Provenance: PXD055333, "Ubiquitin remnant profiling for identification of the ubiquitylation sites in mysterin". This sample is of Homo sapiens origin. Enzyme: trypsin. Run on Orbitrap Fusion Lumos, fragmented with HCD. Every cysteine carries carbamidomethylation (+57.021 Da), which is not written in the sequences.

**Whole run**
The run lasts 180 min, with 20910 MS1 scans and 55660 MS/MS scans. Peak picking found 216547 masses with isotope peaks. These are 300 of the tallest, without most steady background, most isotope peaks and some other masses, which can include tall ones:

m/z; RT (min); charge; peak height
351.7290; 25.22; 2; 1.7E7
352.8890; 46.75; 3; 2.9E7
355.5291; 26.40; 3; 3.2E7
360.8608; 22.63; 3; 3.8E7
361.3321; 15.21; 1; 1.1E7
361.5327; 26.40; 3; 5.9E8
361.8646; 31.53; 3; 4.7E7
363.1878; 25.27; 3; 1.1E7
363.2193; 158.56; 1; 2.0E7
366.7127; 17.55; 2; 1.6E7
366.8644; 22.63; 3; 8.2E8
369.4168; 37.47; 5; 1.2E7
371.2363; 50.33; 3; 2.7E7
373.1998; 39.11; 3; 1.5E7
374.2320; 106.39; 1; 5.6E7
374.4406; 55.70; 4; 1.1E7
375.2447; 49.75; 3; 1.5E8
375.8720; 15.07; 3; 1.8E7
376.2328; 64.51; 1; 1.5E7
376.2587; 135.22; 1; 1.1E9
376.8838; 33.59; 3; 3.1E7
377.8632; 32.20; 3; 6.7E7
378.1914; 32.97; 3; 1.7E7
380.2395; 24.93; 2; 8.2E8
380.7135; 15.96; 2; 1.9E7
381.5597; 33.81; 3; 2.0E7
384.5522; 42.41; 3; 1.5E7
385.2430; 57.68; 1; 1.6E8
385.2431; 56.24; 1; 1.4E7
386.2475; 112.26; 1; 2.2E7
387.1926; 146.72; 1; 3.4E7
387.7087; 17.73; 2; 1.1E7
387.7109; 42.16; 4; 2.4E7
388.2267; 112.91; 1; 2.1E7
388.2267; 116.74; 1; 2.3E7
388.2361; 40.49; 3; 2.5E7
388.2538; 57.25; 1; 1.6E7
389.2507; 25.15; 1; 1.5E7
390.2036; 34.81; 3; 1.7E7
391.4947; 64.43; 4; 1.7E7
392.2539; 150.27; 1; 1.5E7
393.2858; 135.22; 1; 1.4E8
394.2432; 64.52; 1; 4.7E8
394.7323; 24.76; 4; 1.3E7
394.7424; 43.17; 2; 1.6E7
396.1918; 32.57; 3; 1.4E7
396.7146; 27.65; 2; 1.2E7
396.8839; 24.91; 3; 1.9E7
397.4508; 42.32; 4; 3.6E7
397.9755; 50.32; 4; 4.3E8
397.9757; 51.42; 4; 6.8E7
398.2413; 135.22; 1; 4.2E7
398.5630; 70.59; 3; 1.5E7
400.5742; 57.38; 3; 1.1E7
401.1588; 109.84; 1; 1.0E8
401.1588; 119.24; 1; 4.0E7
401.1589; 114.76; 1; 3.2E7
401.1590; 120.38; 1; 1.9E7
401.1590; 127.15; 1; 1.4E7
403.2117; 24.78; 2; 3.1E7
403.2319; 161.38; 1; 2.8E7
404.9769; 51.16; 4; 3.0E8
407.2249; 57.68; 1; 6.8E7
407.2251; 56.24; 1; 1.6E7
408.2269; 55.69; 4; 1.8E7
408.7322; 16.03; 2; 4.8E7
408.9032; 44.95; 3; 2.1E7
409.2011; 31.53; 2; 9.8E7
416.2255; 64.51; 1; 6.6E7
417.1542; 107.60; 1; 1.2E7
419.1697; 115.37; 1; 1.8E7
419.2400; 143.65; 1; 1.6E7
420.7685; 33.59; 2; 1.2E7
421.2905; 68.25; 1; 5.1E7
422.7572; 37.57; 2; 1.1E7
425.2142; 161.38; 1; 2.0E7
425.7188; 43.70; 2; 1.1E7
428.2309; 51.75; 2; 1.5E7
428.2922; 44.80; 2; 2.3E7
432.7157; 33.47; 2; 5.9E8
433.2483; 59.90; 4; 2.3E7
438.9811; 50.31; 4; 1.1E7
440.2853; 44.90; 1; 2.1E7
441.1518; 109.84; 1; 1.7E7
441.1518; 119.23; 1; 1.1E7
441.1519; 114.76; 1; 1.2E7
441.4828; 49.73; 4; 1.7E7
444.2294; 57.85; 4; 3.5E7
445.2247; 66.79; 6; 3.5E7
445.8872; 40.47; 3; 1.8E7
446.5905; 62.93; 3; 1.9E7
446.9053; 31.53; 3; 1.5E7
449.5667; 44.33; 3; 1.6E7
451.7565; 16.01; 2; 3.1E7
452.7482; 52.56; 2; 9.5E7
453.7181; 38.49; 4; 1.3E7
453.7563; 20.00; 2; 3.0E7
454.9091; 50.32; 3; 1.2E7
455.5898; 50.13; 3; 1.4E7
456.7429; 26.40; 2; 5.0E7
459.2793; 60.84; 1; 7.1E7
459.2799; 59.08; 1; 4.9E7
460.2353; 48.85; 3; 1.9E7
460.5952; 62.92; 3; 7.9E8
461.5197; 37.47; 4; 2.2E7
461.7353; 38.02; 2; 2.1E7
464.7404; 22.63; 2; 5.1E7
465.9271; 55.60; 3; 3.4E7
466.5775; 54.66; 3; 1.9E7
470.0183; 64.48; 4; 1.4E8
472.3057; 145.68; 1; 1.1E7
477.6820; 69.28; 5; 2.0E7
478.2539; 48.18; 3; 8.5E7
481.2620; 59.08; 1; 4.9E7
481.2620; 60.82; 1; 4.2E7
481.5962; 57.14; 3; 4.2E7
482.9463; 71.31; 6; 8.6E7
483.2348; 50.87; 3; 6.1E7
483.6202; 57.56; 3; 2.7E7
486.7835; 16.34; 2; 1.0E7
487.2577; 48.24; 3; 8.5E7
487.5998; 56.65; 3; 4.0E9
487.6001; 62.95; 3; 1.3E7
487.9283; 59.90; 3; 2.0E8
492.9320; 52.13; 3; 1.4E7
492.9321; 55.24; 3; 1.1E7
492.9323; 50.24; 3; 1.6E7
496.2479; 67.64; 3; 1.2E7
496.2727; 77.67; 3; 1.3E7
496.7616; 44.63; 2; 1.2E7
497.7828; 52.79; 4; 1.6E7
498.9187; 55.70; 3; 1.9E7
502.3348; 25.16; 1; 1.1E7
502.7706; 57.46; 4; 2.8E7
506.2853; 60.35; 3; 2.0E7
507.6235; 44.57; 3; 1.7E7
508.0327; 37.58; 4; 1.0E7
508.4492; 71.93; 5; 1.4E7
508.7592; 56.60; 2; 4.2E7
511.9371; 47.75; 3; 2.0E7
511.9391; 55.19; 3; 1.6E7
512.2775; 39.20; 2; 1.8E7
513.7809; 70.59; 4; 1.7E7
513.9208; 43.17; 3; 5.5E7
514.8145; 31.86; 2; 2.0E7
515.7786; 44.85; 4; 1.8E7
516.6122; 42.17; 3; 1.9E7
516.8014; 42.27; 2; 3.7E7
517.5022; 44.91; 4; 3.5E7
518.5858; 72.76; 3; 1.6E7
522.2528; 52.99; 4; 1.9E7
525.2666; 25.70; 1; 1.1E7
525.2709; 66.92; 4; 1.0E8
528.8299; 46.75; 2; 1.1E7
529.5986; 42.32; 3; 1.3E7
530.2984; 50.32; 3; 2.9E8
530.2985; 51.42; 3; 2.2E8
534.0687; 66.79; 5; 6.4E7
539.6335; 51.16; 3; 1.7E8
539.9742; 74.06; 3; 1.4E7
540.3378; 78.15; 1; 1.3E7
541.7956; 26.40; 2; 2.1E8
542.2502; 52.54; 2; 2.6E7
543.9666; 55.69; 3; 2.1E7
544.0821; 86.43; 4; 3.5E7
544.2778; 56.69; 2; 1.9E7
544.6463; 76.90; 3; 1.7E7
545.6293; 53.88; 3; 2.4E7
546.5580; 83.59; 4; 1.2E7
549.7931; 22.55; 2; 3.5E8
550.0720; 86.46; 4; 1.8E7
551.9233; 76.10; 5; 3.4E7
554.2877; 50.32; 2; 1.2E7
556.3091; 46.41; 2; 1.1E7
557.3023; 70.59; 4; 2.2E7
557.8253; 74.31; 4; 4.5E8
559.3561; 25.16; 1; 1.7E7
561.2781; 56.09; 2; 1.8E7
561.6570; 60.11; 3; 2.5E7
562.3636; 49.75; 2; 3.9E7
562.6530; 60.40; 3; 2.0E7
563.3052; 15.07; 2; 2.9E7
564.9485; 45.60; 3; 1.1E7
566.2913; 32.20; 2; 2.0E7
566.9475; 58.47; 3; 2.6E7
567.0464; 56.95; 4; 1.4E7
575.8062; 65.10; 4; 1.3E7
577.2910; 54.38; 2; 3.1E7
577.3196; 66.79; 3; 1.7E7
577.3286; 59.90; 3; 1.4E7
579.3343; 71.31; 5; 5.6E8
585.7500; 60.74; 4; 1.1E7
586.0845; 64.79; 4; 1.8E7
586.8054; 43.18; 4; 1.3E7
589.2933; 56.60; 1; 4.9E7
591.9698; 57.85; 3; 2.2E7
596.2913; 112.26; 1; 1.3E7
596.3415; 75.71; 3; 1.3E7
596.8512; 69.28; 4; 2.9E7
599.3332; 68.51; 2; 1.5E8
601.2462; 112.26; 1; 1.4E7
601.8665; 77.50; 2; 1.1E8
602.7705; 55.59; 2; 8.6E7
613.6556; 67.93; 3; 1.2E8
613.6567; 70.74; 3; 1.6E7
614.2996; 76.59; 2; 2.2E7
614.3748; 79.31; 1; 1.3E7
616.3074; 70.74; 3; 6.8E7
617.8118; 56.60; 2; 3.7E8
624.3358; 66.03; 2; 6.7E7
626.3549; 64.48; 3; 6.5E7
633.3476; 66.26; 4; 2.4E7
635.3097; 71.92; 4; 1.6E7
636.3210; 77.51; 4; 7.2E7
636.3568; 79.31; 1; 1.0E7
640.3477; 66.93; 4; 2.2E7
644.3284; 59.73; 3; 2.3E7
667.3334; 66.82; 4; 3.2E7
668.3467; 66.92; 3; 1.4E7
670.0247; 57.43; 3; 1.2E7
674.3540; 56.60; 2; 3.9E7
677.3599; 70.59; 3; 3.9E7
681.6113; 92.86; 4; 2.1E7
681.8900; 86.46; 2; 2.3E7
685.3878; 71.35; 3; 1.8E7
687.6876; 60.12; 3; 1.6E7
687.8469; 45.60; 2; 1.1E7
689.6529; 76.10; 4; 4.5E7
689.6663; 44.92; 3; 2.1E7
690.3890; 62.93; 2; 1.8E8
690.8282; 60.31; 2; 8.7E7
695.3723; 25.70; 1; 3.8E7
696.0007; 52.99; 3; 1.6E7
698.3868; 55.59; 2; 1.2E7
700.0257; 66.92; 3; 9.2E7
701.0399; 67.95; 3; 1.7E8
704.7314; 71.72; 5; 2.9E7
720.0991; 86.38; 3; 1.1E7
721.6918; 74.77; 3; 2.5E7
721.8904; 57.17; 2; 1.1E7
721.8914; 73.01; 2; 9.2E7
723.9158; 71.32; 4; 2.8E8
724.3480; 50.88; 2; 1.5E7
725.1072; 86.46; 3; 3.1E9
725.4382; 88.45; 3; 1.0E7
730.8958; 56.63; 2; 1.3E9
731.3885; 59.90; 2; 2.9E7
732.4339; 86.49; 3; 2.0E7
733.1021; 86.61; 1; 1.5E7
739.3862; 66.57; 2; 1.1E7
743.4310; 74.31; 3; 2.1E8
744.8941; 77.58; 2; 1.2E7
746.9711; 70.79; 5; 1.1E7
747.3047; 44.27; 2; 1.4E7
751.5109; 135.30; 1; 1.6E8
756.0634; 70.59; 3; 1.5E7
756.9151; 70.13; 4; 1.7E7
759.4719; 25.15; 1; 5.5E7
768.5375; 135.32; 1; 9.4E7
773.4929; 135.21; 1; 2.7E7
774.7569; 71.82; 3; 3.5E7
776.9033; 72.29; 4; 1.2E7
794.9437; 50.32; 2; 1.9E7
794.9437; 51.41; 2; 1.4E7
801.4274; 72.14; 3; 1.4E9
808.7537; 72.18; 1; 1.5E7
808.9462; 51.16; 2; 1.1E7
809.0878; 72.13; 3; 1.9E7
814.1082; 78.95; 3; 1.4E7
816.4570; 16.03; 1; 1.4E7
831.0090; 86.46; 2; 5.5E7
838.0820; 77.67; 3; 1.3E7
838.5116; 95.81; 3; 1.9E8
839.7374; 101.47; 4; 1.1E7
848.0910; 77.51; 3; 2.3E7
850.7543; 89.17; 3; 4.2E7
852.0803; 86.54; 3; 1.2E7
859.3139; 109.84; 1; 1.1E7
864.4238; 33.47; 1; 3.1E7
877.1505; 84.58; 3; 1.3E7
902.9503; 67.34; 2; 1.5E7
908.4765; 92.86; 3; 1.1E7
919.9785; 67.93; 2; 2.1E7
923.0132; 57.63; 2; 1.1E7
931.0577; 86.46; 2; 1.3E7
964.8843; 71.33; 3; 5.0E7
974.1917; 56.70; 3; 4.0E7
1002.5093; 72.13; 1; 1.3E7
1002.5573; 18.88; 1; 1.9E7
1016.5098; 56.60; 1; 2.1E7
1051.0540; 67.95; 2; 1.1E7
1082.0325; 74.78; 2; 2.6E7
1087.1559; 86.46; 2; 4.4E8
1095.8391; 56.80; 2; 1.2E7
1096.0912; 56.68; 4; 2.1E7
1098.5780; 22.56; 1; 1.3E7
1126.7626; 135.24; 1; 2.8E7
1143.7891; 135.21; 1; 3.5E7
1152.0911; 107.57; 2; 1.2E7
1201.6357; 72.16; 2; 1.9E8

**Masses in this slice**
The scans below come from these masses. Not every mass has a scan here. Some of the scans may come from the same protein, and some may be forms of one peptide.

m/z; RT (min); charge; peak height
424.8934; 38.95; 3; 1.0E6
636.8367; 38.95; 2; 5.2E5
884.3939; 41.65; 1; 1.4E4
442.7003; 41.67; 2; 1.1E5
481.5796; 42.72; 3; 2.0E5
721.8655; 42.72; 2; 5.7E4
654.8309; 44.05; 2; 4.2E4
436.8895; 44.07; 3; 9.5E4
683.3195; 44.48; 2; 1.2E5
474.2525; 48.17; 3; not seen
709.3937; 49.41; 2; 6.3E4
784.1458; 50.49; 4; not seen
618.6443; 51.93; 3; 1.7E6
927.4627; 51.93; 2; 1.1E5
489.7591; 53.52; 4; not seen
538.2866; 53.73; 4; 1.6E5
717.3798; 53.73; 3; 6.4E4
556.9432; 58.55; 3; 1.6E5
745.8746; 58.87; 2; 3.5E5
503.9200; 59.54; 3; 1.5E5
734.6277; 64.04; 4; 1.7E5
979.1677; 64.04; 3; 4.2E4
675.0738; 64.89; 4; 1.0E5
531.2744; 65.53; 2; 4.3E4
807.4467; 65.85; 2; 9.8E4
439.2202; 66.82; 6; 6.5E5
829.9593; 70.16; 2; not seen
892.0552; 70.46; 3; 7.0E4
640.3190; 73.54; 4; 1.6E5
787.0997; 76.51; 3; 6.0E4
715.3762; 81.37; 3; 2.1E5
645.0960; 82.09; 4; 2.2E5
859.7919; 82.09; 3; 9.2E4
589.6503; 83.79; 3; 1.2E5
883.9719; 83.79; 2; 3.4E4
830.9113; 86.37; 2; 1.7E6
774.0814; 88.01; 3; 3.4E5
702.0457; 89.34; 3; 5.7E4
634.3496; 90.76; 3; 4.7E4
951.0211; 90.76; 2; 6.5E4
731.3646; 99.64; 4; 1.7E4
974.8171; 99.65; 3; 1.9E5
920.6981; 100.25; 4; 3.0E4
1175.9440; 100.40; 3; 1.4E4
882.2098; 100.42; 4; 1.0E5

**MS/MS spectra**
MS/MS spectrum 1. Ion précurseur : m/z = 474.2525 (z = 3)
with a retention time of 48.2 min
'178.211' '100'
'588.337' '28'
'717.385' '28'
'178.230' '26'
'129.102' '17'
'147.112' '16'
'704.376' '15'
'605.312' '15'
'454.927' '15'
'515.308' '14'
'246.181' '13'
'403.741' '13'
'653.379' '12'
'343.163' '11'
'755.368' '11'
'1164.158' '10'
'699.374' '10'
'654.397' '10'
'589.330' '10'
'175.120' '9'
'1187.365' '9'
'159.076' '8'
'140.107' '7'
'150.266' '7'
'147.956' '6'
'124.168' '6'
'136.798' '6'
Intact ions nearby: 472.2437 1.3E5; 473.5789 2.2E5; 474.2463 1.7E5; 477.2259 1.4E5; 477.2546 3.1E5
Identified fragments: 147.112 [y1], 246.181 [y2], 588.337 [y6], 717.385 [y7], 605.312 [b5], 704.376 [b6], 129.102 [y1-H2O], 699.374 [y7-H2O], 343.163 [int(GVEG)]
Candidate: FK[+114.0429]ASGVEGADVVK
Est. probability: 0.90

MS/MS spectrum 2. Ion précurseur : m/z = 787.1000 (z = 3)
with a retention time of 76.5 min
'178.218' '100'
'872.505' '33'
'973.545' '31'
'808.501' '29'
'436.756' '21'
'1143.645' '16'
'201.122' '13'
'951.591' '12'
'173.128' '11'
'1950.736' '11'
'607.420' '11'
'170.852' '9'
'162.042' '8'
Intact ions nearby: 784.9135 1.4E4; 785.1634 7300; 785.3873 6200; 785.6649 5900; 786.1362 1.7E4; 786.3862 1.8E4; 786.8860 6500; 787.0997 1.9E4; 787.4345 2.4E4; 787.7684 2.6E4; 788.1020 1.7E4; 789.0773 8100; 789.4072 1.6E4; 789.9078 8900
Identified fragments: 872.505 [y7], 436.756 [y7++], 973.545 [y8], 1143.645 [y10], 201.122 [b2], 808.501 [y7-CH4SO], 173.128 [a2]
Candidate: TVK[+114.0429]SVGMIAGGTGITPM[+15.9949]LQVIR
Est. probability: 0.60
Runners-up: another sequence or form (0.40)

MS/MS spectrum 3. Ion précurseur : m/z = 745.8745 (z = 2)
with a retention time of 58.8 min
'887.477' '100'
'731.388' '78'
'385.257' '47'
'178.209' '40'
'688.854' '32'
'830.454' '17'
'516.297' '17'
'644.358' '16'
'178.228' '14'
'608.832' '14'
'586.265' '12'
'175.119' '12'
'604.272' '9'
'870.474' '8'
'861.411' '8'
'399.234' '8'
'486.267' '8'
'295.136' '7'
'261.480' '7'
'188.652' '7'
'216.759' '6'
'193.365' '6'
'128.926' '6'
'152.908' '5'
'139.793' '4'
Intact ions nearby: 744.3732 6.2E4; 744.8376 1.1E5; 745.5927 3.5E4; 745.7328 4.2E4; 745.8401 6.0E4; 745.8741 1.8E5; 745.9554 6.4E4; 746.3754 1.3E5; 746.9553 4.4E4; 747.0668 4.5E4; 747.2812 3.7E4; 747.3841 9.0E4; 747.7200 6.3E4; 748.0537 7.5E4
Identified fragments: 175.119 [y1], 385.257 [y3], 516.297 [y4], 644.358 [y5], 731.388 [y6], 830.454 [y7], 887.477 [y8], 608.832 [y10++], 604.272 [b4], 586.265 [b4-H2O], 399.234 [int(K[+114.0429]GV)], 486.267 [int(SK[+114.0429]GV)]
Candidate: [-17.0265]-QYSK[+114.0429]GVSQMPLR
Est. probability: 0.99

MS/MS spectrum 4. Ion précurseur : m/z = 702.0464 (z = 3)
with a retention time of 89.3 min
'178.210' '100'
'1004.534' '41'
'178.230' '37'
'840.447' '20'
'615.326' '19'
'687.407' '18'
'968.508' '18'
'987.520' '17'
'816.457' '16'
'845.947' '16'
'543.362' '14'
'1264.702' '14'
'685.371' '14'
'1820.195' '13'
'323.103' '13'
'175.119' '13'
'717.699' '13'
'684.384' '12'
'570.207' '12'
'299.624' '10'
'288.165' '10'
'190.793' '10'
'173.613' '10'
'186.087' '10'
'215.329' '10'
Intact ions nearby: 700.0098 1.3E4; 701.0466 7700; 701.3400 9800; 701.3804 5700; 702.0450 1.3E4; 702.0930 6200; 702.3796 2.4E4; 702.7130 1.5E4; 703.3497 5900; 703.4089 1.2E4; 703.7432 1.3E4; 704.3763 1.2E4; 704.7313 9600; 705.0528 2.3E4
Identified fragments: 175.119 [y1], 687.407 [y6], 816.457 [y7], 1004.534 [y9], 1264.702 [y11], 615.326 [b5], 840.447 [b7], 987.520 [b8]
Candidate: AK[+114.0429]LGMPQFLSTEAQSLLR
Est. probability: 0.90

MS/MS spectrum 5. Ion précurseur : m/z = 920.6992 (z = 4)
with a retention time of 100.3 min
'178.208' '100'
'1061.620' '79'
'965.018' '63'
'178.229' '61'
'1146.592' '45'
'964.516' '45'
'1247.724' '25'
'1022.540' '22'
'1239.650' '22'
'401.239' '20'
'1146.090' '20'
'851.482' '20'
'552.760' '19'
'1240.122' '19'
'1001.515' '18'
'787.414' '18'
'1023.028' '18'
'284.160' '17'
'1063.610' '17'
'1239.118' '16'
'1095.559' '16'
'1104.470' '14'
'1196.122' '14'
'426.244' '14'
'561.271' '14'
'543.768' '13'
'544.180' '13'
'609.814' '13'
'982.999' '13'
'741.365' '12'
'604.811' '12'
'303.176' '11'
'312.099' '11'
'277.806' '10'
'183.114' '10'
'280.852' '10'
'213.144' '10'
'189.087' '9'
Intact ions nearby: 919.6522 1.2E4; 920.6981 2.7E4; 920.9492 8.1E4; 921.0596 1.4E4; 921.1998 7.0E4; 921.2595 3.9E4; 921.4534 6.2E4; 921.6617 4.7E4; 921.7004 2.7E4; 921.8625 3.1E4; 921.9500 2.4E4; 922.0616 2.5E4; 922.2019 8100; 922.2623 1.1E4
Identified fragments: 851.482 [y6], 426.244 [y6++], 1061.620 [y8], 1247.724 [y10], 964.516 [y15++], 1095.559 [y17++], 1146.090 [y18++], 1239.118 [y20++], 189.087 [b2], 401.239 [b4], 561.271 [b5], 284.160 [b3-H2O], 544.180 [int(PDCGN)], 965.018 [y15++ isotope], 1146.592 [y18++ isotope]
Candidate: STLVCPDCGNVSVTFDPFCYLSVPLPISHK[+114.0429]R
Est. probability: 0.90

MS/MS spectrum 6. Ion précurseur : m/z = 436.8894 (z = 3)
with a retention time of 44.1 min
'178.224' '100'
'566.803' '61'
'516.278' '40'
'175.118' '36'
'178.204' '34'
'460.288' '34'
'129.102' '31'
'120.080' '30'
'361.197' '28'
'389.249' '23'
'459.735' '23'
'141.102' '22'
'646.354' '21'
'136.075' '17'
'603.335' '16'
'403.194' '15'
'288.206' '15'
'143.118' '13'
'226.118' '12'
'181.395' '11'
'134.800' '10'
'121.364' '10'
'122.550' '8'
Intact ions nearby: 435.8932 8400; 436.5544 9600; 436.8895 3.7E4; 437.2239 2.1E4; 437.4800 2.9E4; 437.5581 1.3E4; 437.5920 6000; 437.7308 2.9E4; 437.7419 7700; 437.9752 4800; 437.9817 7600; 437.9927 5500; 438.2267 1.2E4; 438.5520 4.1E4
Identified fragments: 175.118 [y1], 288.206 [y2], 389.249 [y3], 460.288 [y4], 646.354 [y6], 120.080 [imm F]
Candidate: GK[+114.0429]FSEGEATLR
Est. probability: 0.99

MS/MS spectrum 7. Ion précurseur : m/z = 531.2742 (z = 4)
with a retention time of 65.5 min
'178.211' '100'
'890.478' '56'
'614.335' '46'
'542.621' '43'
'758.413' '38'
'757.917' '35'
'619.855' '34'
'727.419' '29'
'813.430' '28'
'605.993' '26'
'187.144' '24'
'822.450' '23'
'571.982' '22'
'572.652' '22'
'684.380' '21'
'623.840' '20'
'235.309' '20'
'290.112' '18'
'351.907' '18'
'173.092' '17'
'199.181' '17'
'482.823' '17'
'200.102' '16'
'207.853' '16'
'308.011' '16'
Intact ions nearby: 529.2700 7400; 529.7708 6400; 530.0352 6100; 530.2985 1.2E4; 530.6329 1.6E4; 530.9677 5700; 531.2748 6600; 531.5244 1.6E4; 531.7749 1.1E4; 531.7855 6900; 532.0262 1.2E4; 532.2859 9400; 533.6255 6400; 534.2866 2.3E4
Identified fragments: none made
Candidate: not identified

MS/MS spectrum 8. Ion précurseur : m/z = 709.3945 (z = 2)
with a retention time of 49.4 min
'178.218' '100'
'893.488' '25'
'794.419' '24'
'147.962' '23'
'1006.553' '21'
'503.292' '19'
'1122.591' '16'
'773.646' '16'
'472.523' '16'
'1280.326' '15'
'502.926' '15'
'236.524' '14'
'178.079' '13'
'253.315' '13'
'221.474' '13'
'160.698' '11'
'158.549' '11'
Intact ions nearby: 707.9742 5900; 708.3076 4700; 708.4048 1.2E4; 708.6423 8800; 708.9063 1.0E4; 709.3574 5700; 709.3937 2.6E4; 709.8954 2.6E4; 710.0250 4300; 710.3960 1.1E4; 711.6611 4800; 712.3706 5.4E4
Identified fragments: 503.292 [y4], 794.419 [y6], 893.488 [y7], 1006.553 [y8]
Candidate: GPSGLLVYQGK[+114.0429]GK
Est. probability: 0.80
Runners-up: GPSGLLVYQGKGK[+114.0429] (0.10)

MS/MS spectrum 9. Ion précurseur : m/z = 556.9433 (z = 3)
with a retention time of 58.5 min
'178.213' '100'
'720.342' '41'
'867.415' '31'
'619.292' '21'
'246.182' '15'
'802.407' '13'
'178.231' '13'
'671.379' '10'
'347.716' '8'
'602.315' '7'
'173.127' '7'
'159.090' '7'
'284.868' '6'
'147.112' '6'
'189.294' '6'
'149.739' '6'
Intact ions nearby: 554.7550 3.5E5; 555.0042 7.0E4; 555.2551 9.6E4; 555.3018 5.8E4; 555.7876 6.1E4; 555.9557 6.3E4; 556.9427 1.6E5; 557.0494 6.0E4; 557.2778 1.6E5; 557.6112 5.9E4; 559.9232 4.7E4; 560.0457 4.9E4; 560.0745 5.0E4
Identified fragments: 147.112 [y1], 246.182 [y2], 619.292 [y5], 720.342 [y6], 867.415 [y7], 671.379 [b5], 802.407 [b6], 173.127 [a2]
Candidate: LSK[+114.0429]EVMFTEEDVK
Est. probability: 0.99

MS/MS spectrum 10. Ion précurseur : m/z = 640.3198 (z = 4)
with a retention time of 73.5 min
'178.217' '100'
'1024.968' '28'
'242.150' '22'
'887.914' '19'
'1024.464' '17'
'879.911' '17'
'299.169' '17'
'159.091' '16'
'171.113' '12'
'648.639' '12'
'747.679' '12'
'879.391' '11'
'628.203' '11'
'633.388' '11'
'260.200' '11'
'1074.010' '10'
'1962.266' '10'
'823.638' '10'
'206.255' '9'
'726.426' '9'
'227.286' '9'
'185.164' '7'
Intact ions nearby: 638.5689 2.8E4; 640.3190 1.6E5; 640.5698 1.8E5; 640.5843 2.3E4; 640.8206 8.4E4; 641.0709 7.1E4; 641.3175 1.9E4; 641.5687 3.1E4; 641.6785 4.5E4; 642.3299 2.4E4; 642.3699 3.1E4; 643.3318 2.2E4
Identified fragments: none made
Candidate: none found

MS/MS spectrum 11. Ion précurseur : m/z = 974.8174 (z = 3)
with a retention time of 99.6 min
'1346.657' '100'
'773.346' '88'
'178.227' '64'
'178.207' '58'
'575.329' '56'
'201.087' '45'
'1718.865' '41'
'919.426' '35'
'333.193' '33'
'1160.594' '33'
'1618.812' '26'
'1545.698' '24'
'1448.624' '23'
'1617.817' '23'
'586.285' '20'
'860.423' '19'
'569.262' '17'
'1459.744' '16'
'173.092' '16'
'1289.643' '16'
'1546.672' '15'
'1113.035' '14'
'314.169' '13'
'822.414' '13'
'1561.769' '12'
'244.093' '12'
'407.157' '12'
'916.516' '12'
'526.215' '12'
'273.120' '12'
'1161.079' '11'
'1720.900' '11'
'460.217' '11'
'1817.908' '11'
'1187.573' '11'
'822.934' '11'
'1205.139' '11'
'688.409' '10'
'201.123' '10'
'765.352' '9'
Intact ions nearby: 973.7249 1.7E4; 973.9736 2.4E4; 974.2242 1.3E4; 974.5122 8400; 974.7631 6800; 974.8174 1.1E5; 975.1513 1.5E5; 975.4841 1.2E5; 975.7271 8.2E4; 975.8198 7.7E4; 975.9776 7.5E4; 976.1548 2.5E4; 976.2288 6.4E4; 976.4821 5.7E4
Identified fragments: 333.193 [y2], 575.329 [y3], 688.409 [y4], 916.516 [y6], 1160.594 [y8], 1289.643 [y9], 1346.657 [y10], 1459.744 [y11], 1617.817 [y13], 1718.865 [y14], 1817.908 [y15], 201.087 [b2], 314.169 [b3], 586.285 [b6], 569.262 [b6-NH3], 1187.573 [b11-NH3], 173.092 [a2], 201.123 [int(IS)], 244.093 [int(DQ)], 273.120 [int(SNA)], 407.157 [int(DQY)], 1618.812 [y13 isotope]
Candidate: AEISNAIDQYVTGTIGEDEDLIK[+114.0429]WK
Est. probability: 0.99

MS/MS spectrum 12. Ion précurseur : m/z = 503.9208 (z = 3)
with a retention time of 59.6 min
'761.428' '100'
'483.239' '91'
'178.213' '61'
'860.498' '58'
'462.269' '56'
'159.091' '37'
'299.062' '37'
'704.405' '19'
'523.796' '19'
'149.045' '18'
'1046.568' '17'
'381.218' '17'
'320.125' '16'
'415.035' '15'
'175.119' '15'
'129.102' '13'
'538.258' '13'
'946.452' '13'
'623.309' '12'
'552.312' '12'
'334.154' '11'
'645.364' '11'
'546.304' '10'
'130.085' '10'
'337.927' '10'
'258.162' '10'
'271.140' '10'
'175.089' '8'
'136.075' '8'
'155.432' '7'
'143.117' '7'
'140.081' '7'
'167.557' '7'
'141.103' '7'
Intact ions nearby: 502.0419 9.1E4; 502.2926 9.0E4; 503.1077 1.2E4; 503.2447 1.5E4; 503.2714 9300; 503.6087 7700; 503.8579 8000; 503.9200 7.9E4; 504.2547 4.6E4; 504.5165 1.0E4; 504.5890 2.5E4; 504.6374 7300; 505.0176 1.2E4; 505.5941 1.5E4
Identified fragments: 175.119 [y1], 462.269 [y4], 704.405 [y5], 761.428 [y6], 381.218 [y6++], 860.498 [y7], 1046.568 [y8], 523.796 [y8++], 320.125 [int(DGF)], 334.154 [int(FW)], 159.091 [imm W]
Candidate: GSDGFWVGK[+114.0429]SSLR
Est. probability: 0.99

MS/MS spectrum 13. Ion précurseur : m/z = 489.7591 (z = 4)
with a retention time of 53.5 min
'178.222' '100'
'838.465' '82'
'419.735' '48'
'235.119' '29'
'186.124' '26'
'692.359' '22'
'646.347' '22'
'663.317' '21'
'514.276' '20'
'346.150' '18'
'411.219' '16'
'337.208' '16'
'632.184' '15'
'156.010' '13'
Identified fragments: 514.276 [y4], 838.465 [y7], 419.735 [y7++], 235.119 [b2], 663.317 [b6], 411.219 [y7-NH3++], 346.150 [b3-H2O], 692.359 [int(PNLHVM)]
Candidate: HPELADK[+114.0429]NVPNLHVMK
Est. probability: 0.90

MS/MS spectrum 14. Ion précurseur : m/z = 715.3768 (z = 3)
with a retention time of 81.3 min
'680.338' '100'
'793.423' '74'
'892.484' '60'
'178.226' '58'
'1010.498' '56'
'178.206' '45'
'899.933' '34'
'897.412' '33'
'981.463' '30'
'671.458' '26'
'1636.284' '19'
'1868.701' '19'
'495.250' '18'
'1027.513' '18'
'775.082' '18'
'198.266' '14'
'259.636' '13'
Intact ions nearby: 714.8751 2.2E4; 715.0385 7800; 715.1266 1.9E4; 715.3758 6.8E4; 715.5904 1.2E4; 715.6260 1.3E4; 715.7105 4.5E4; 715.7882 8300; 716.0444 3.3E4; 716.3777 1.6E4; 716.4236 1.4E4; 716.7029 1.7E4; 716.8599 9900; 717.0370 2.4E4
Identified fragments: 680.338 [y7], 793.423 [y8], 892.484 [y9], 897.412 [b8], 1010.498 [b9]
Candidate: ADPSHFELLK[+114.0429]VLGQGSFGK
Est. probability: 0.90

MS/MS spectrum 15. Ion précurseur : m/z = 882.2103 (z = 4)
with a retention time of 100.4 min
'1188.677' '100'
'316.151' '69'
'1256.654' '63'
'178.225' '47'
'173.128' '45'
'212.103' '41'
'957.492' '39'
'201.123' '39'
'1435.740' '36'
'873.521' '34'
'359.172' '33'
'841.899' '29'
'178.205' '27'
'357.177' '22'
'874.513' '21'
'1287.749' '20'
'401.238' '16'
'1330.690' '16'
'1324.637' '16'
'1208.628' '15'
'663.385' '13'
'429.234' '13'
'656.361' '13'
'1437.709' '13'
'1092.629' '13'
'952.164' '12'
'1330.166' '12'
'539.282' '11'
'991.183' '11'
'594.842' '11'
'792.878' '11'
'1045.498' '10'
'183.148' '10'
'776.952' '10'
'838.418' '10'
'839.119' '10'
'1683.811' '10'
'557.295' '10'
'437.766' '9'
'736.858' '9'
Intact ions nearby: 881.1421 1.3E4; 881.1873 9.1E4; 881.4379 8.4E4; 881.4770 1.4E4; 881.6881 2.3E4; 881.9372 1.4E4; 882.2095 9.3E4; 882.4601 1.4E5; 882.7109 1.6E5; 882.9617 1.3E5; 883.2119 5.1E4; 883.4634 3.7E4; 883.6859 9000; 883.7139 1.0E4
Identified fragments: 663.385 [y5], 873.521 [y7], 1188.677 [y10], 594.842 [y10++], 1287.749 [y11], 1256.654 [y21++], 1435.740 [y24++], 957.492 [y24+++], 201.123 [b2], 316.151 [b3], 429.234 [b4], 557.295 [b5], 656.361 [b6], 539.282 [b5-H2O], 173.128 [a2], 401.238 [a4], 212.103 [int(PN)], 357.177 [int(DIQ)], 359.172 [int(PNF)]
Candidate: SLDIQVPNFPADETK[+114.0429]GFHQVPFAPIVFIER
Est. probability: 0.90

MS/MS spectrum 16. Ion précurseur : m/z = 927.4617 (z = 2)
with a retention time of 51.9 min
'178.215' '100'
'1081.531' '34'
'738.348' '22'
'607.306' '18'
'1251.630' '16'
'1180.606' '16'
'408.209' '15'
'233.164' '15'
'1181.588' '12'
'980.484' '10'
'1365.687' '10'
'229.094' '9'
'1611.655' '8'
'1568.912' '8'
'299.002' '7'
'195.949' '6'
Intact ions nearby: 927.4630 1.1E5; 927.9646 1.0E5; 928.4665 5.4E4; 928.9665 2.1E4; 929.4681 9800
Identified fragments: 408.209 [y4], 607.306 [y6], 738.348 [y7], 980.484 [y8], 1081.531 [y9], 1180.606 [y10], 1251.630 [y11], 1365.687 [y12], 233.164 [a2], 229.094 [int(NN)]
Candidate: FINNNAVTK[+114.0429]MAQSSSK
Est. probability: 0.99

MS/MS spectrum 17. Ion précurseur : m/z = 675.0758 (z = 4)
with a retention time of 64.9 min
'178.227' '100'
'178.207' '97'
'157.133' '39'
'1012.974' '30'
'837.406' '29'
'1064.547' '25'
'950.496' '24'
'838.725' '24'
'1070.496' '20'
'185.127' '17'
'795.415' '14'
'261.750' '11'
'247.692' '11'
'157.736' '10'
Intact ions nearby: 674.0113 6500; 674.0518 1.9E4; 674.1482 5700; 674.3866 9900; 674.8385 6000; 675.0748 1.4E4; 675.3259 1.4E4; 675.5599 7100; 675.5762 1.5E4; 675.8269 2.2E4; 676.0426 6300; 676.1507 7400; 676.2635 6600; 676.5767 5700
Identified fragments: 837.406 [y7], 950.496 [y8], 1012.974 [y17++], 1070.496 [y18++], 185.127 [b2], 157.133 [a2]
Candidate: AIMK[+114.0429]DPDDHTVCHLLFANQTEK
Est. probability: 0.60
Runners-up: another sequence or form (0.40)

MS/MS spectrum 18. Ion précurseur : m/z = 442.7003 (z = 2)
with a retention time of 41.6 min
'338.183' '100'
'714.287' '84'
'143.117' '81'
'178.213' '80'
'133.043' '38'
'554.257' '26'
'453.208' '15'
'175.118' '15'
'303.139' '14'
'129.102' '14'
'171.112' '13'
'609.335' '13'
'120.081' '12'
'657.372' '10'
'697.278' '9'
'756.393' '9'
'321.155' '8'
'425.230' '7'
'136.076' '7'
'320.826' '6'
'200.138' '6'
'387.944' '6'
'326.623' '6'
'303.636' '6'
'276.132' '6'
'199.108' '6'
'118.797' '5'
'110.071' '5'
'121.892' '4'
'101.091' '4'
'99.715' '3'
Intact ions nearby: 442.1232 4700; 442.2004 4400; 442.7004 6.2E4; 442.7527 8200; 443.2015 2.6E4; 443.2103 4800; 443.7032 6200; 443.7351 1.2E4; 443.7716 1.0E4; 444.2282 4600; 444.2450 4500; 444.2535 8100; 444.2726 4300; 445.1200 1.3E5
Identified fragments: 175.118 [y1], 338.183 [y2], 453.208 [y3], 554.257 [y4], 714.287 [y5], 171.112 [b2], 321.155 [y2-NH3], 143.117 [a2], 133.043 [imm C(cam)], 136.076 [imm Y]
Candidate: GLCTDYR
Est. probability: 0.99

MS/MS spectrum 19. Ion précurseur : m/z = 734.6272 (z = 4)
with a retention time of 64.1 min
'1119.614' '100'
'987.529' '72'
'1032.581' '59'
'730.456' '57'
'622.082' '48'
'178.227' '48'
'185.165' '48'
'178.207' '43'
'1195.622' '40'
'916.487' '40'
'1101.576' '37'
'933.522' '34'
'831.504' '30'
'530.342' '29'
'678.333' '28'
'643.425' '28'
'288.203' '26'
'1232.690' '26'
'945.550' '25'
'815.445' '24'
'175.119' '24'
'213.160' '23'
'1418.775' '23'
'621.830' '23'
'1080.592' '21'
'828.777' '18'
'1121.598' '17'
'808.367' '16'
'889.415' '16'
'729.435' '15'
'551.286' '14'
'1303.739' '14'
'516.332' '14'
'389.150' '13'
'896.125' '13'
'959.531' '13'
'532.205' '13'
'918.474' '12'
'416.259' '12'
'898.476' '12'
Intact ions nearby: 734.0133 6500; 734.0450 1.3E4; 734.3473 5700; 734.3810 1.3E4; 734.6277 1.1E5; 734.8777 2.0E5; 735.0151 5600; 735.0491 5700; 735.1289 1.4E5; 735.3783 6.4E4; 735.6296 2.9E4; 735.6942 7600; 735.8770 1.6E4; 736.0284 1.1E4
Identified fragments: 175.119 [y1], 288.203 [y2], 530.342 [y3], 643.425 [y4], 730.456 [y5], 831.504 [y6], 416.259 [y6++], 945.550 [y7], 1032.581 [y8], 1119.614 [y9], 1232.690 [y10], 1303.739 [y11], 1418.775 [y12], 213.160 [b2], 516.332 [b4], 815.445 [b7], 916.487 [b8], 987.529 [b9], 1101.576 [b10], 551.286 [b10++], 898.476 [b8-H2O], 808.367 [b15-NH3++], 185.165 [a2], 959.531 [a9]
Candidate: VLFRPSDTANSSNQDALSSNTSLK[+114.0429]LR
Est. probability: 0.99

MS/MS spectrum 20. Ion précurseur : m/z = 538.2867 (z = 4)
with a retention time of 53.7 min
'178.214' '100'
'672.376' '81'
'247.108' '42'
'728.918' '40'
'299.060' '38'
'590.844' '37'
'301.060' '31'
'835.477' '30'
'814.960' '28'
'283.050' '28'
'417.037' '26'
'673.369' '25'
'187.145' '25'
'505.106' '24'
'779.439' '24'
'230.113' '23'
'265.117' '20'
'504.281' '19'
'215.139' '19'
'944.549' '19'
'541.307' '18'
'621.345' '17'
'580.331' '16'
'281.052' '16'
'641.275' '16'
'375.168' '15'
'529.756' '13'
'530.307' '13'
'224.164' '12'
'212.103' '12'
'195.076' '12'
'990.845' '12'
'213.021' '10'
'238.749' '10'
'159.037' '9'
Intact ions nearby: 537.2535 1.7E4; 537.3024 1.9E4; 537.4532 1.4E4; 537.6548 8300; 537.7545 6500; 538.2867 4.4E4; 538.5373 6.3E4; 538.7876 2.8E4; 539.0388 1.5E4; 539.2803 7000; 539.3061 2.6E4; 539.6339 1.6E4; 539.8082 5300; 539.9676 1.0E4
Identified fragments: 504.281 [y4], 944.549 [y7], 541.307 [y8++], 590.844 [y9++], 672.376 [y10++], 728.918 [y11++], 779.439 [y12++], 814.960 [y13++], 265.117 [a2]
Candidate: EYTQATIYVHK[+114.0429]VVDNKK
Est. probability: 0.95

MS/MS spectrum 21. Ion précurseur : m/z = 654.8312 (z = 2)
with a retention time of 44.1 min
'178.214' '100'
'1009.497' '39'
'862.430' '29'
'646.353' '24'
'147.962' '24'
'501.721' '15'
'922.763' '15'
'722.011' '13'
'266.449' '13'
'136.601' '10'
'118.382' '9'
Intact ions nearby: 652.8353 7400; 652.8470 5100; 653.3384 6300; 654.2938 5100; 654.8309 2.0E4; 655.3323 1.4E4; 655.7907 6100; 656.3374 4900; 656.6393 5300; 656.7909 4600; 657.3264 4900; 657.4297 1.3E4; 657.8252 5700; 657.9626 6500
Identified fragments: 646.353 [y6], 862.430 [y8], 1009.497 [y9]
Candidate: GK[+114.0429]FSEGEATLR
Est. probability: 0.90

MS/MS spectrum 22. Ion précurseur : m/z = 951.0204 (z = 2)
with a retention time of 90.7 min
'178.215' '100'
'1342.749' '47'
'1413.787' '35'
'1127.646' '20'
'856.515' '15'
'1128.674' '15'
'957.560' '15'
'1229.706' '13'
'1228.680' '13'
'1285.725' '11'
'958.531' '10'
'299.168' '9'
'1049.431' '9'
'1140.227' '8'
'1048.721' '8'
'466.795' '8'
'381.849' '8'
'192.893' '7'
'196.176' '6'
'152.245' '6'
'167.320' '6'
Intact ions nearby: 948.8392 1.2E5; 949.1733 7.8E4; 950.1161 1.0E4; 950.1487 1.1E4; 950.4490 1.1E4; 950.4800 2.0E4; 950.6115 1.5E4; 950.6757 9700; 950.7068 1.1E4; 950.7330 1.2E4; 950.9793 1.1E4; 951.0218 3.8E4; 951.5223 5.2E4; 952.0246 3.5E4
Identified fragments: 856.515 [y7], 957.560 [y8], 1127.646 [y10], 1285.725 [y12], 1342.749 [y13], 1413.787 [y14], 299.168 [int(IAGG)]
Candidate: SVGMIAGGTGITPMLQVIR
Est. probability: 0.90

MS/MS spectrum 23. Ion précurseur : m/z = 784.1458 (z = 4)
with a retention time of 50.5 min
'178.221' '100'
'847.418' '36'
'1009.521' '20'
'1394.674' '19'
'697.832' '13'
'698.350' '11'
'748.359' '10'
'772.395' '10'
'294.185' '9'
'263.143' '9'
Identified fragments: 1009.521 [y9], 1394.674 [y13], 697.832 [y13++], 748.359 [y14++], 847.418 [y16++], 772.395 [b6]
Candidate: VK[+114.0429]SSQQPAASTQLPTTPSSNPSGLNQHTR
Est. probability: 0.60
Runners-up: another sequence or form (0.40)

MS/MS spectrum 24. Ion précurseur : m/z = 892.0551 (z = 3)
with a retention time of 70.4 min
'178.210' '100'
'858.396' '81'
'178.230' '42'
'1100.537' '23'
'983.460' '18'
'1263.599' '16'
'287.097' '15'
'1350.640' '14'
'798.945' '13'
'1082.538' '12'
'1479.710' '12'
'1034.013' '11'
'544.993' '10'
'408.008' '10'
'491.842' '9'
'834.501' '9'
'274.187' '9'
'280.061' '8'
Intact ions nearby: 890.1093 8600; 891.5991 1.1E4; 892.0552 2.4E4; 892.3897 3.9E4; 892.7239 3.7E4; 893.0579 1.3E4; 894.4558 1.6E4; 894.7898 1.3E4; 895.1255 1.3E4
Identified fragments: 274.187 [y2], 858.396 [y7], 1100.537 [y8], 1263.599 [y9], 1350.640 [y10], 983.460 [y15++], 287.097 [b3], 1082.538 [y8-H2O]
Candidate: N[+0.9840]GNYCVLQMDQSYK[+114.0429]PDENEVR
Est. probability: 0.65
Runners-up: NGN[+0.9840]YCVLQMDQSYK[+114.0429]PDENEVR (0.25)

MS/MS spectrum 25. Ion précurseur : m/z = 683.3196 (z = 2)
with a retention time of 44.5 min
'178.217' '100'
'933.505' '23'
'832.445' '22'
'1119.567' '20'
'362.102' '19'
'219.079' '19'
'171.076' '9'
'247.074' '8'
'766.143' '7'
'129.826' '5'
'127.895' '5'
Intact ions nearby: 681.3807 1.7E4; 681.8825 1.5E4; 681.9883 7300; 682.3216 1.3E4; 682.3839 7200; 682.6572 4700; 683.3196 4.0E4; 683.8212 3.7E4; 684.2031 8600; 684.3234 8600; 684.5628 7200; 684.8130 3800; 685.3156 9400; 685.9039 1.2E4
Identified fragments: 832.445 [y6], 933.505 [y7], 1119.567 [y9], 247.074 [b2], 362.102 [b3], 219.079 [a2]
Candidate: DMDATSELK[+114.0429]NK
Est. probability: 0.80
Runners-up: DMDATSELKNK[+114.0429] (0.10)

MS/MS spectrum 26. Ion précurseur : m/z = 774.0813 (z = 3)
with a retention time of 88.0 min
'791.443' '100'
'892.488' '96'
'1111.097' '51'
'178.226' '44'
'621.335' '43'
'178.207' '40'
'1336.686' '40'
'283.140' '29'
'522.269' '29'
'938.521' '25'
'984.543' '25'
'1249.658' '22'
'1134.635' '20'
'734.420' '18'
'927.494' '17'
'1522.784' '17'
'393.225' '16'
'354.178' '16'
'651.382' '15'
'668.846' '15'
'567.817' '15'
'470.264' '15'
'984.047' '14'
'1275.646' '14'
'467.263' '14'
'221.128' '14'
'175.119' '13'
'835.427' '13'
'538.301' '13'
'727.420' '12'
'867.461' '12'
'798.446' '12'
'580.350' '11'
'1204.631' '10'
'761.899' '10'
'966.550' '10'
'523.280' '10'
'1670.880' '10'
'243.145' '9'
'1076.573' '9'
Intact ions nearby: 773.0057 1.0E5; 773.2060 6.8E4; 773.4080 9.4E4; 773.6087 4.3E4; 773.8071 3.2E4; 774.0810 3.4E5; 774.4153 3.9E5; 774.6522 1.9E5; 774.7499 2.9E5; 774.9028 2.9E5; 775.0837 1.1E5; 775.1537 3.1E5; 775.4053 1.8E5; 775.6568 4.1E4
Identified fragments: 175.119 [y1], 393.225 [y3], 522.269 [y4], 621.335 [y5], 734.420 [y6], 791.443 [y7], 892.488 [y8], 1134.635 [y9], 567.817 [y9++], 1249.658 [y10], 1336.686 [y11], 668.846 [y11++], 1522.784 [y13], 761.899 [y13++], 835.427 [y14++], 927.494 [y16++], 984.047 [y17++], 1076.573 [y19++], 354.178 [b4], 467.263 [b5], 538.301 [b6], 651.382 [b7], 798.446 [b8], 984.543 [b10], 867.461 [b9-H2O], 966.550 [b10-H2O], 283.140 [int(PGQ)]
Candidate: APGQLALFSVSDK[+114.0429]TGLVEFAR
Est. probability: 0.99

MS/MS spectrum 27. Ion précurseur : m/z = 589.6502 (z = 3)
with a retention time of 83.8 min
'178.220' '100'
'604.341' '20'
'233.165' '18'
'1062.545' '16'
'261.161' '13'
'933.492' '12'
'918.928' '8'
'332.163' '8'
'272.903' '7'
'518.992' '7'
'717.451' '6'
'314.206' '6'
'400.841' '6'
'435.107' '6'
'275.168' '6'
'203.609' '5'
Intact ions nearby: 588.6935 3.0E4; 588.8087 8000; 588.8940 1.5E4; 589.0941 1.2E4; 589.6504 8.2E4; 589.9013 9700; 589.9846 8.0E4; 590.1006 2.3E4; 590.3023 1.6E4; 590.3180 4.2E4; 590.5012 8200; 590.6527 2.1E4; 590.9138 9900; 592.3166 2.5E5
Identified fragments: 275.168 [y2], 604.341 [y4], 933.492 [y7], 1062.545 [y8], 261.161 [b2], 233.165 [a2], 314.206 [int(SLL)], 332.163 [int(MSL)]
Candidate: LFMSLLEDTLSK[+114.0429]QK
Est. probability: 0.90

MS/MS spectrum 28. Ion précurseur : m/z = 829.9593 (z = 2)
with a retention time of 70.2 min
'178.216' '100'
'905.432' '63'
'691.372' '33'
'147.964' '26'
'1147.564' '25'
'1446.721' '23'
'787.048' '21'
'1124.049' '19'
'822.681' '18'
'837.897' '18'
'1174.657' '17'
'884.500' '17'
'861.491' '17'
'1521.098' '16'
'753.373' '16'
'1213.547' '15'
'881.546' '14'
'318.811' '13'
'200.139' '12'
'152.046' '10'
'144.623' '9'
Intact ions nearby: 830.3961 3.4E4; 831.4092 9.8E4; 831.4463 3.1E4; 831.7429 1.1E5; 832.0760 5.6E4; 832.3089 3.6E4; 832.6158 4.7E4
Identified fragments: 691.372 [y7], 861.491 [y9], 1174.657 [y12]
Candidate: ELK[+114.0429]EALGIPAAASFK
Est. probability: 0.60
Runners-up: another sequence or form (0.40)

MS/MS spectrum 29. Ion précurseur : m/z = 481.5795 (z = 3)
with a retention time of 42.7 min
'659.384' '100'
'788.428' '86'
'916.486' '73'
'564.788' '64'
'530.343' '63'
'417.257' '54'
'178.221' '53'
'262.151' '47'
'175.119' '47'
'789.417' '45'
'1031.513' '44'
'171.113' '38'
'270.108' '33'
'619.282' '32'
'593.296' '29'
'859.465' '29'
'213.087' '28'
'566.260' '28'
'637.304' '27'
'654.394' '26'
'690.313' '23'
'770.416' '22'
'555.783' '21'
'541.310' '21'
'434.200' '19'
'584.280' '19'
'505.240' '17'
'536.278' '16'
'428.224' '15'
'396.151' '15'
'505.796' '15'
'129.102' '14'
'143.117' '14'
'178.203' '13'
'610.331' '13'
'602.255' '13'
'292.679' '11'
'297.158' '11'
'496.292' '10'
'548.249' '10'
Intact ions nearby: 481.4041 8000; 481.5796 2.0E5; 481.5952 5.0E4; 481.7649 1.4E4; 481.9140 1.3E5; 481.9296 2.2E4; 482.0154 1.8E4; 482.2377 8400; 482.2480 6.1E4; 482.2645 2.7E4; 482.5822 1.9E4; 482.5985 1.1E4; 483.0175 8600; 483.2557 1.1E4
Identified fragments: 175.119 [y1], 417.257 [y2], 530.343 [y3], 659.384 [y4], 788.428 [y5], 859.465 [y6], 916.486 [y7], 1031.513 [y8], 564.788 [y9++], 593.296 [y10++], 171.113 [b2], 770.416 [y5-H2O], 555.783 [y9-H2O++], 297.158 [b4-H2O], 566.260 [b7-H2O], 143.117 [a2], 213.087 [int(PD)], 270.108 [int(GPD)]
Candidate: LGSGPDGAEEIK[+114.0429]R
Est. probability: 0.99

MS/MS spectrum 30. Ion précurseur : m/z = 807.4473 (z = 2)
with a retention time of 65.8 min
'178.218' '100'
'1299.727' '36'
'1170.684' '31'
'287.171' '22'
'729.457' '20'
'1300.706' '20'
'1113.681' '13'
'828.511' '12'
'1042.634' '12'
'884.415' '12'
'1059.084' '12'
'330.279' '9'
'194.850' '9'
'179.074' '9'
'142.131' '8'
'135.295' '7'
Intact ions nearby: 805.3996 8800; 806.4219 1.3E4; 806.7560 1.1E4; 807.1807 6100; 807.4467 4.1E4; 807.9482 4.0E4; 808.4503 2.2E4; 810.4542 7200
Identified fragments: 729.457 [y5], 1042.634 [y8], 1113.681 [y9], 1170.684 [y10], 1299.727 [y11]
Candidate: ASGVEGADVVK[+114.0429]LLNK
Est. probability: 0.65
Runners-up: ASGVEGADVVKLLNK[+114.0429] (0.25)

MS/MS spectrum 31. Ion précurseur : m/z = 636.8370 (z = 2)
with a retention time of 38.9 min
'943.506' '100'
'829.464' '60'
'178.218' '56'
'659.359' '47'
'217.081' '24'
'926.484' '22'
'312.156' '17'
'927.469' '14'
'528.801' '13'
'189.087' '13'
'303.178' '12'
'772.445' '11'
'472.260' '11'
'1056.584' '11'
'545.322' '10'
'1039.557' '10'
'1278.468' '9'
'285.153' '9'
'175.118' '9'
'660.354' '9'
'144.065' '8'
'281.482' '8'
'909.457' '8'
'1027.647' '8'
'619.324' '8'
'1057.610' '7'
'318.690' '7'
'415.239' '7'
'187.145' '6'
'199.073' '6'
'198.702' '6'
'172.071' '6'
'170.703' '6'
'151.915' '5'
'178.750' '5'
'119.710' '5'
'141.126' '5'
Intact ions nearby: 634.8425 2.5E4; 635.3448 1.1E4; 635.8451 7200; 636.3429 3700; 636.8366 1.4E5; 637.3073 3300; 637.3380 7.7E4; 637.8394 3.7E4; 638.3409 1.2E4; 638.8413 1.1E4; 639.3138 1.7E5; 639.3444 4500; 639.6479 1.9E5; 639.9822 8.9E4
Identified fragments: 175.118 [y1], 303.178 [y2], 545.322 [y3], 659.359 [y4], 772.445 [y5], 829.464 [y6], 415.239 [y6++], 943.506 [y7], 472.260 [y7++], 1056.584 [y8], 528.801 [y8++], 217.081 [b2], 926.484 [y7-NH3], 1039.557 [y8-NH3], 199.073 [b2-H2O], 312.156 [b3-H2O], 189.087 [a2], 172.071 [int(NG)]
Candidate: DTINGLNK[+114.0429]QR
Est. probability: 0.99

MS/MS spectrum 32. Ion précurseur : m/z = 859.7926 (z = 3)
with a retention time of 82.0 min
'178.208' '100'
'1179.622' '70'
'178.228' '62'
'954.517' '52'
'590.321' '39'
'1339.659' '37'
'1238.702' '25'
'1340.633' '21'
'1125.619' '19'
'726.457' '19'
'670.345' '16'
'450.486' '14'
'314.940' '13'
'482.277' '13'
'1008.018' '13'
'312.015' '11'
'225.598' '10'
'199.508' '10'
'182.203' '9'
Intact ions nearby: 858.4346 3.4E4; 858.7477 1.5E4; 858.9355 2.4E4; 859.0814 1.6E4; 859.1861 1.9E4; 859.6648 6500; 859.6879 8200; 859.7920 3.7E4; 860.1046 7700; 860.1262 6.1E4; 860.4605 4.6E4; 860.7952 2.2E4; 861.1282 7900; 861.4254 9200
Identified fragments: 482.277 [y4], 954.517 [y8], 1179.622 [y11], 590.321 [y11++], 1339.659 [y12], 670.345 [y12++], 726.457 [b6], 1125.619 [b10], 1238.702 [b11]
Candidate: K[+114.0429]GTVLLADNVICPGAPDFLAHVR
Est. probability: 0.90

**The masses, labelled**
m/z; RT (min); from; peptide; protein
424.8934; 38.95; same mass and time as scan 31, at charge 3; DTINGLNK[+114.0429]QR; NGLY1
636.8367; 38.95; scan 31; DTINGLNK[+114.0429]QR; NGLY1
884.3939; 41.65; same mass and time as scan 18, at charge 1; GLCTDYR; VPS11
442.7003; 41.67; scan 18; GLCTDYR; VPS11
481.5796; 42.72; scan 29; LGSGPDGAEEIK[+114.0429]R; RPS6KA1
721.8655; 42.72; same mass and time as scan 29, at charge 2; LGSGPDGAEEIK[+114.0429]R; RPS6KA1
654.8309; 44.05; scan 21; GK[+114.0429]FSEGEATLR; QARS1
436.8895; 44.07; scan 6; GK[+114.0429]FSEGEATLR; QARS1
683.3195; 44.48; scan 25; DMDATSELK[+114.0429]NK (site uncertain); MMGT1
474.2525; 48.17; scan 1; FK[+114.0429]ASGVEGADVVK; HK1
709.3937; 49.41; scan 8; GPSGLLVYQGK[+114.0429]GK (site uncertain); CYB5R3
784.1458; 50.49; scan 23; VK[+114.0429]SSQQPAASTQLPTTPSSNPSGLNQHTR (uncertain); NGLY1, if the peptide is right
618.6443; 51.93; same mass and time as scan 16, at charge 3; FINNNAVTK[+114.0429]MAQSSSK; CUL1
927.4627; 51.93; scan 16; FINNNAVTK[+114.0429]MAQSSSK; CUL1
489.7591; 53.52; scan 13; HPELADK[+114.0429]NVPNLHVMK; RPS10 (or a close relative)
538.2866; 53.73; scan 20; EYTQATIYVHK[+114.0429]VVDNKK; USP48
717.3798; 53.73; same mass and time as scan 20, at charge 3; EYTQATIYVHK[+114.0429]VVDNKK; USP48
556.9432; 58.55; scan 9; LSK[+114.0429]EVMFTEEDVK; RPS6KA1 (or a close relative)
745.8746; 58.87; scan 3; [-17.0265]-QYSK[+114.0429]GVSQMPLR; ATIC
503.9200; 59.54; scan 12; GSDGFWVGK[+114.0429]SSLR; USP48
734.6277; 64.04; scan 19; VLFRPSDTANSSNQDALSSNTSLK[+114.0429]LR; MMGT1
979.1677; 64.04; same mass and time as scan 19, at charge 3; VLFRPSDTANSSNQDALSSNTSLK[+114.0429]LR; MMGT1
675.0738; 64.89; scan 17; AIMK[+114.0429]DPDDHTVCHLLFANQTEK (uncertain); CYB5R3, if the peptide is right
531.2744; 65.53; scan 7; unlabelled; -
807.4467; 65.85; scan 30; ASGVEGADVVK[+114.0429]LLNK (site uncertain); HK1
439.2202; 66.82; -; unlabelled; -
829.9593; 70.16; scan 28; ELK[+114.0429]EALGIPAAASFK (uncertain); ATIC, if the peptide is right
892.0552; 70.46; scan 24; N[+0.9840]GNYCVLQMDQSYK[+114.0429]PDENEVR (uncertain); ATIC
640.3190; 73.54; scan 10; unlabelled; -
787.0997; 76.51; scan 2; TVK[+114.0429]SVGMIAGGTGITPM[+15.9949]LQVIR (uncertain); CYB5R3, if the peptide is right
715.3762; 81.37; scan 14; ADPSHFELLK[+114.0429]VLGQGSFGK; RPS6KA1
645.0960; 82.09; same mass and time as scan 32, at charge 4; K[+114.0429]GTVLLADNVICPGAPDFLAHVR; COMT
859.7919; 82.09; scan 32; K[+114.0429]GTVLLADNVICPGAPDFLAHVR; COMT
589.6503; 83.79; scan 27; LFMSLLEDTLSK[+114.0429]QK; USP48
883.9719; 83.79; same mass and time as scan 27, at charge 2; LFMSLLEDTLSK[+114.0429]QK; USP48
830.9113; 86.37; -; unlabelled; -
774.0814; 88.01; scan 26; APGQLALFSVSDK[+114.0429]TGLVEFAR; ATIC
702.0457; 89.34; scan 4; AK[+114.0429]LGMPQFLSTEAQSLLR; RPS6KA1
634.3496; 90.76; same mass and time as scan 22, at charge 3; SVGMIAGGTGITPMLQVIR; CYB5R3
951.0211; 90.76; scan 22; SVGMIAGGTGITPMLQVIR; CYB5R3
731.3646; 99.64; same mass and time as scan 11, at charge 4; AEISNAIDQYVTGTIGEDEDLIK[+114.0429]WK; ATIC
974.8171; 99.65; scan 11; AEISNAIDQYVTGTIGEDEDLIK[+114.0429]WK; ATIC
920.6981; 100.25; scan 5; STLVCPDCGNVSVTFDPFCYLSVPLPISHK[+114.0429]R; USP11
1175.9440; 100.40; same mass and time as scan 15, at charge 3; SLDIQVPNFPADETK[+114.0429]GFHQVPFAPIVFIER; QARS1
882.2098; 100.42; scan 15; SLDIQVPNFPADETK[+114.0429]GFHQVPFAPIVFIER; QARS1

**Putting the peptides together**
- Scans 1 and 30: 2 peptides of Hexokinase-1 (HK1, P19367). These scans cover residues 175-191 of its 917 residues.
- Scans 3, 11, 24 and 26: 4 peptides of Bifunctional purine biosynthesis protein ATIC (ATIC, P31939). These scans cover residues 2-22, 196-207, 359-379 and 485-509 of its 592 residues. Scan 28 may belong here too.
- Scans 4, 9, 14 and 29: 4 peptides of Ribosomal protein S6 kinase alpha-1 (RPS6KA1, Q15418). These scans cover residues 57-75, 153-165, 277-294 and 305-317 of its 735 residues. 1 of the peptides could also come from a close relative.
- Scans 6, 15 and 21: 2 peptides of Glutamine--tRNA ligase (QARS1, P47897). These scans cover residues 393-403 and 587-616 of its 775 residues.
- Scans 8 and 22: 2 peptides of NADH-cytochrome b5 reductase 3 (CYB5R3, P00387). These scans cover residues 144-156 and 174-192 of its 301 residues. Scans 2 and 17 may belong here too.
- Scans 12, 20 and 27: 3 peptides of Ubiquitin carboxyl-terminal hydrolase 48 (USP48, Q86UV5). These scans cover residues 188-201, 588-600 and 858-874 of its 1035 residues.
- Scans 19 and 25: 2 peptides of ER membrane protein complex subunit 5 (MMGT1, Q8N4V1). These scans cover residues 69-79 and 99-124 of its 131 residues.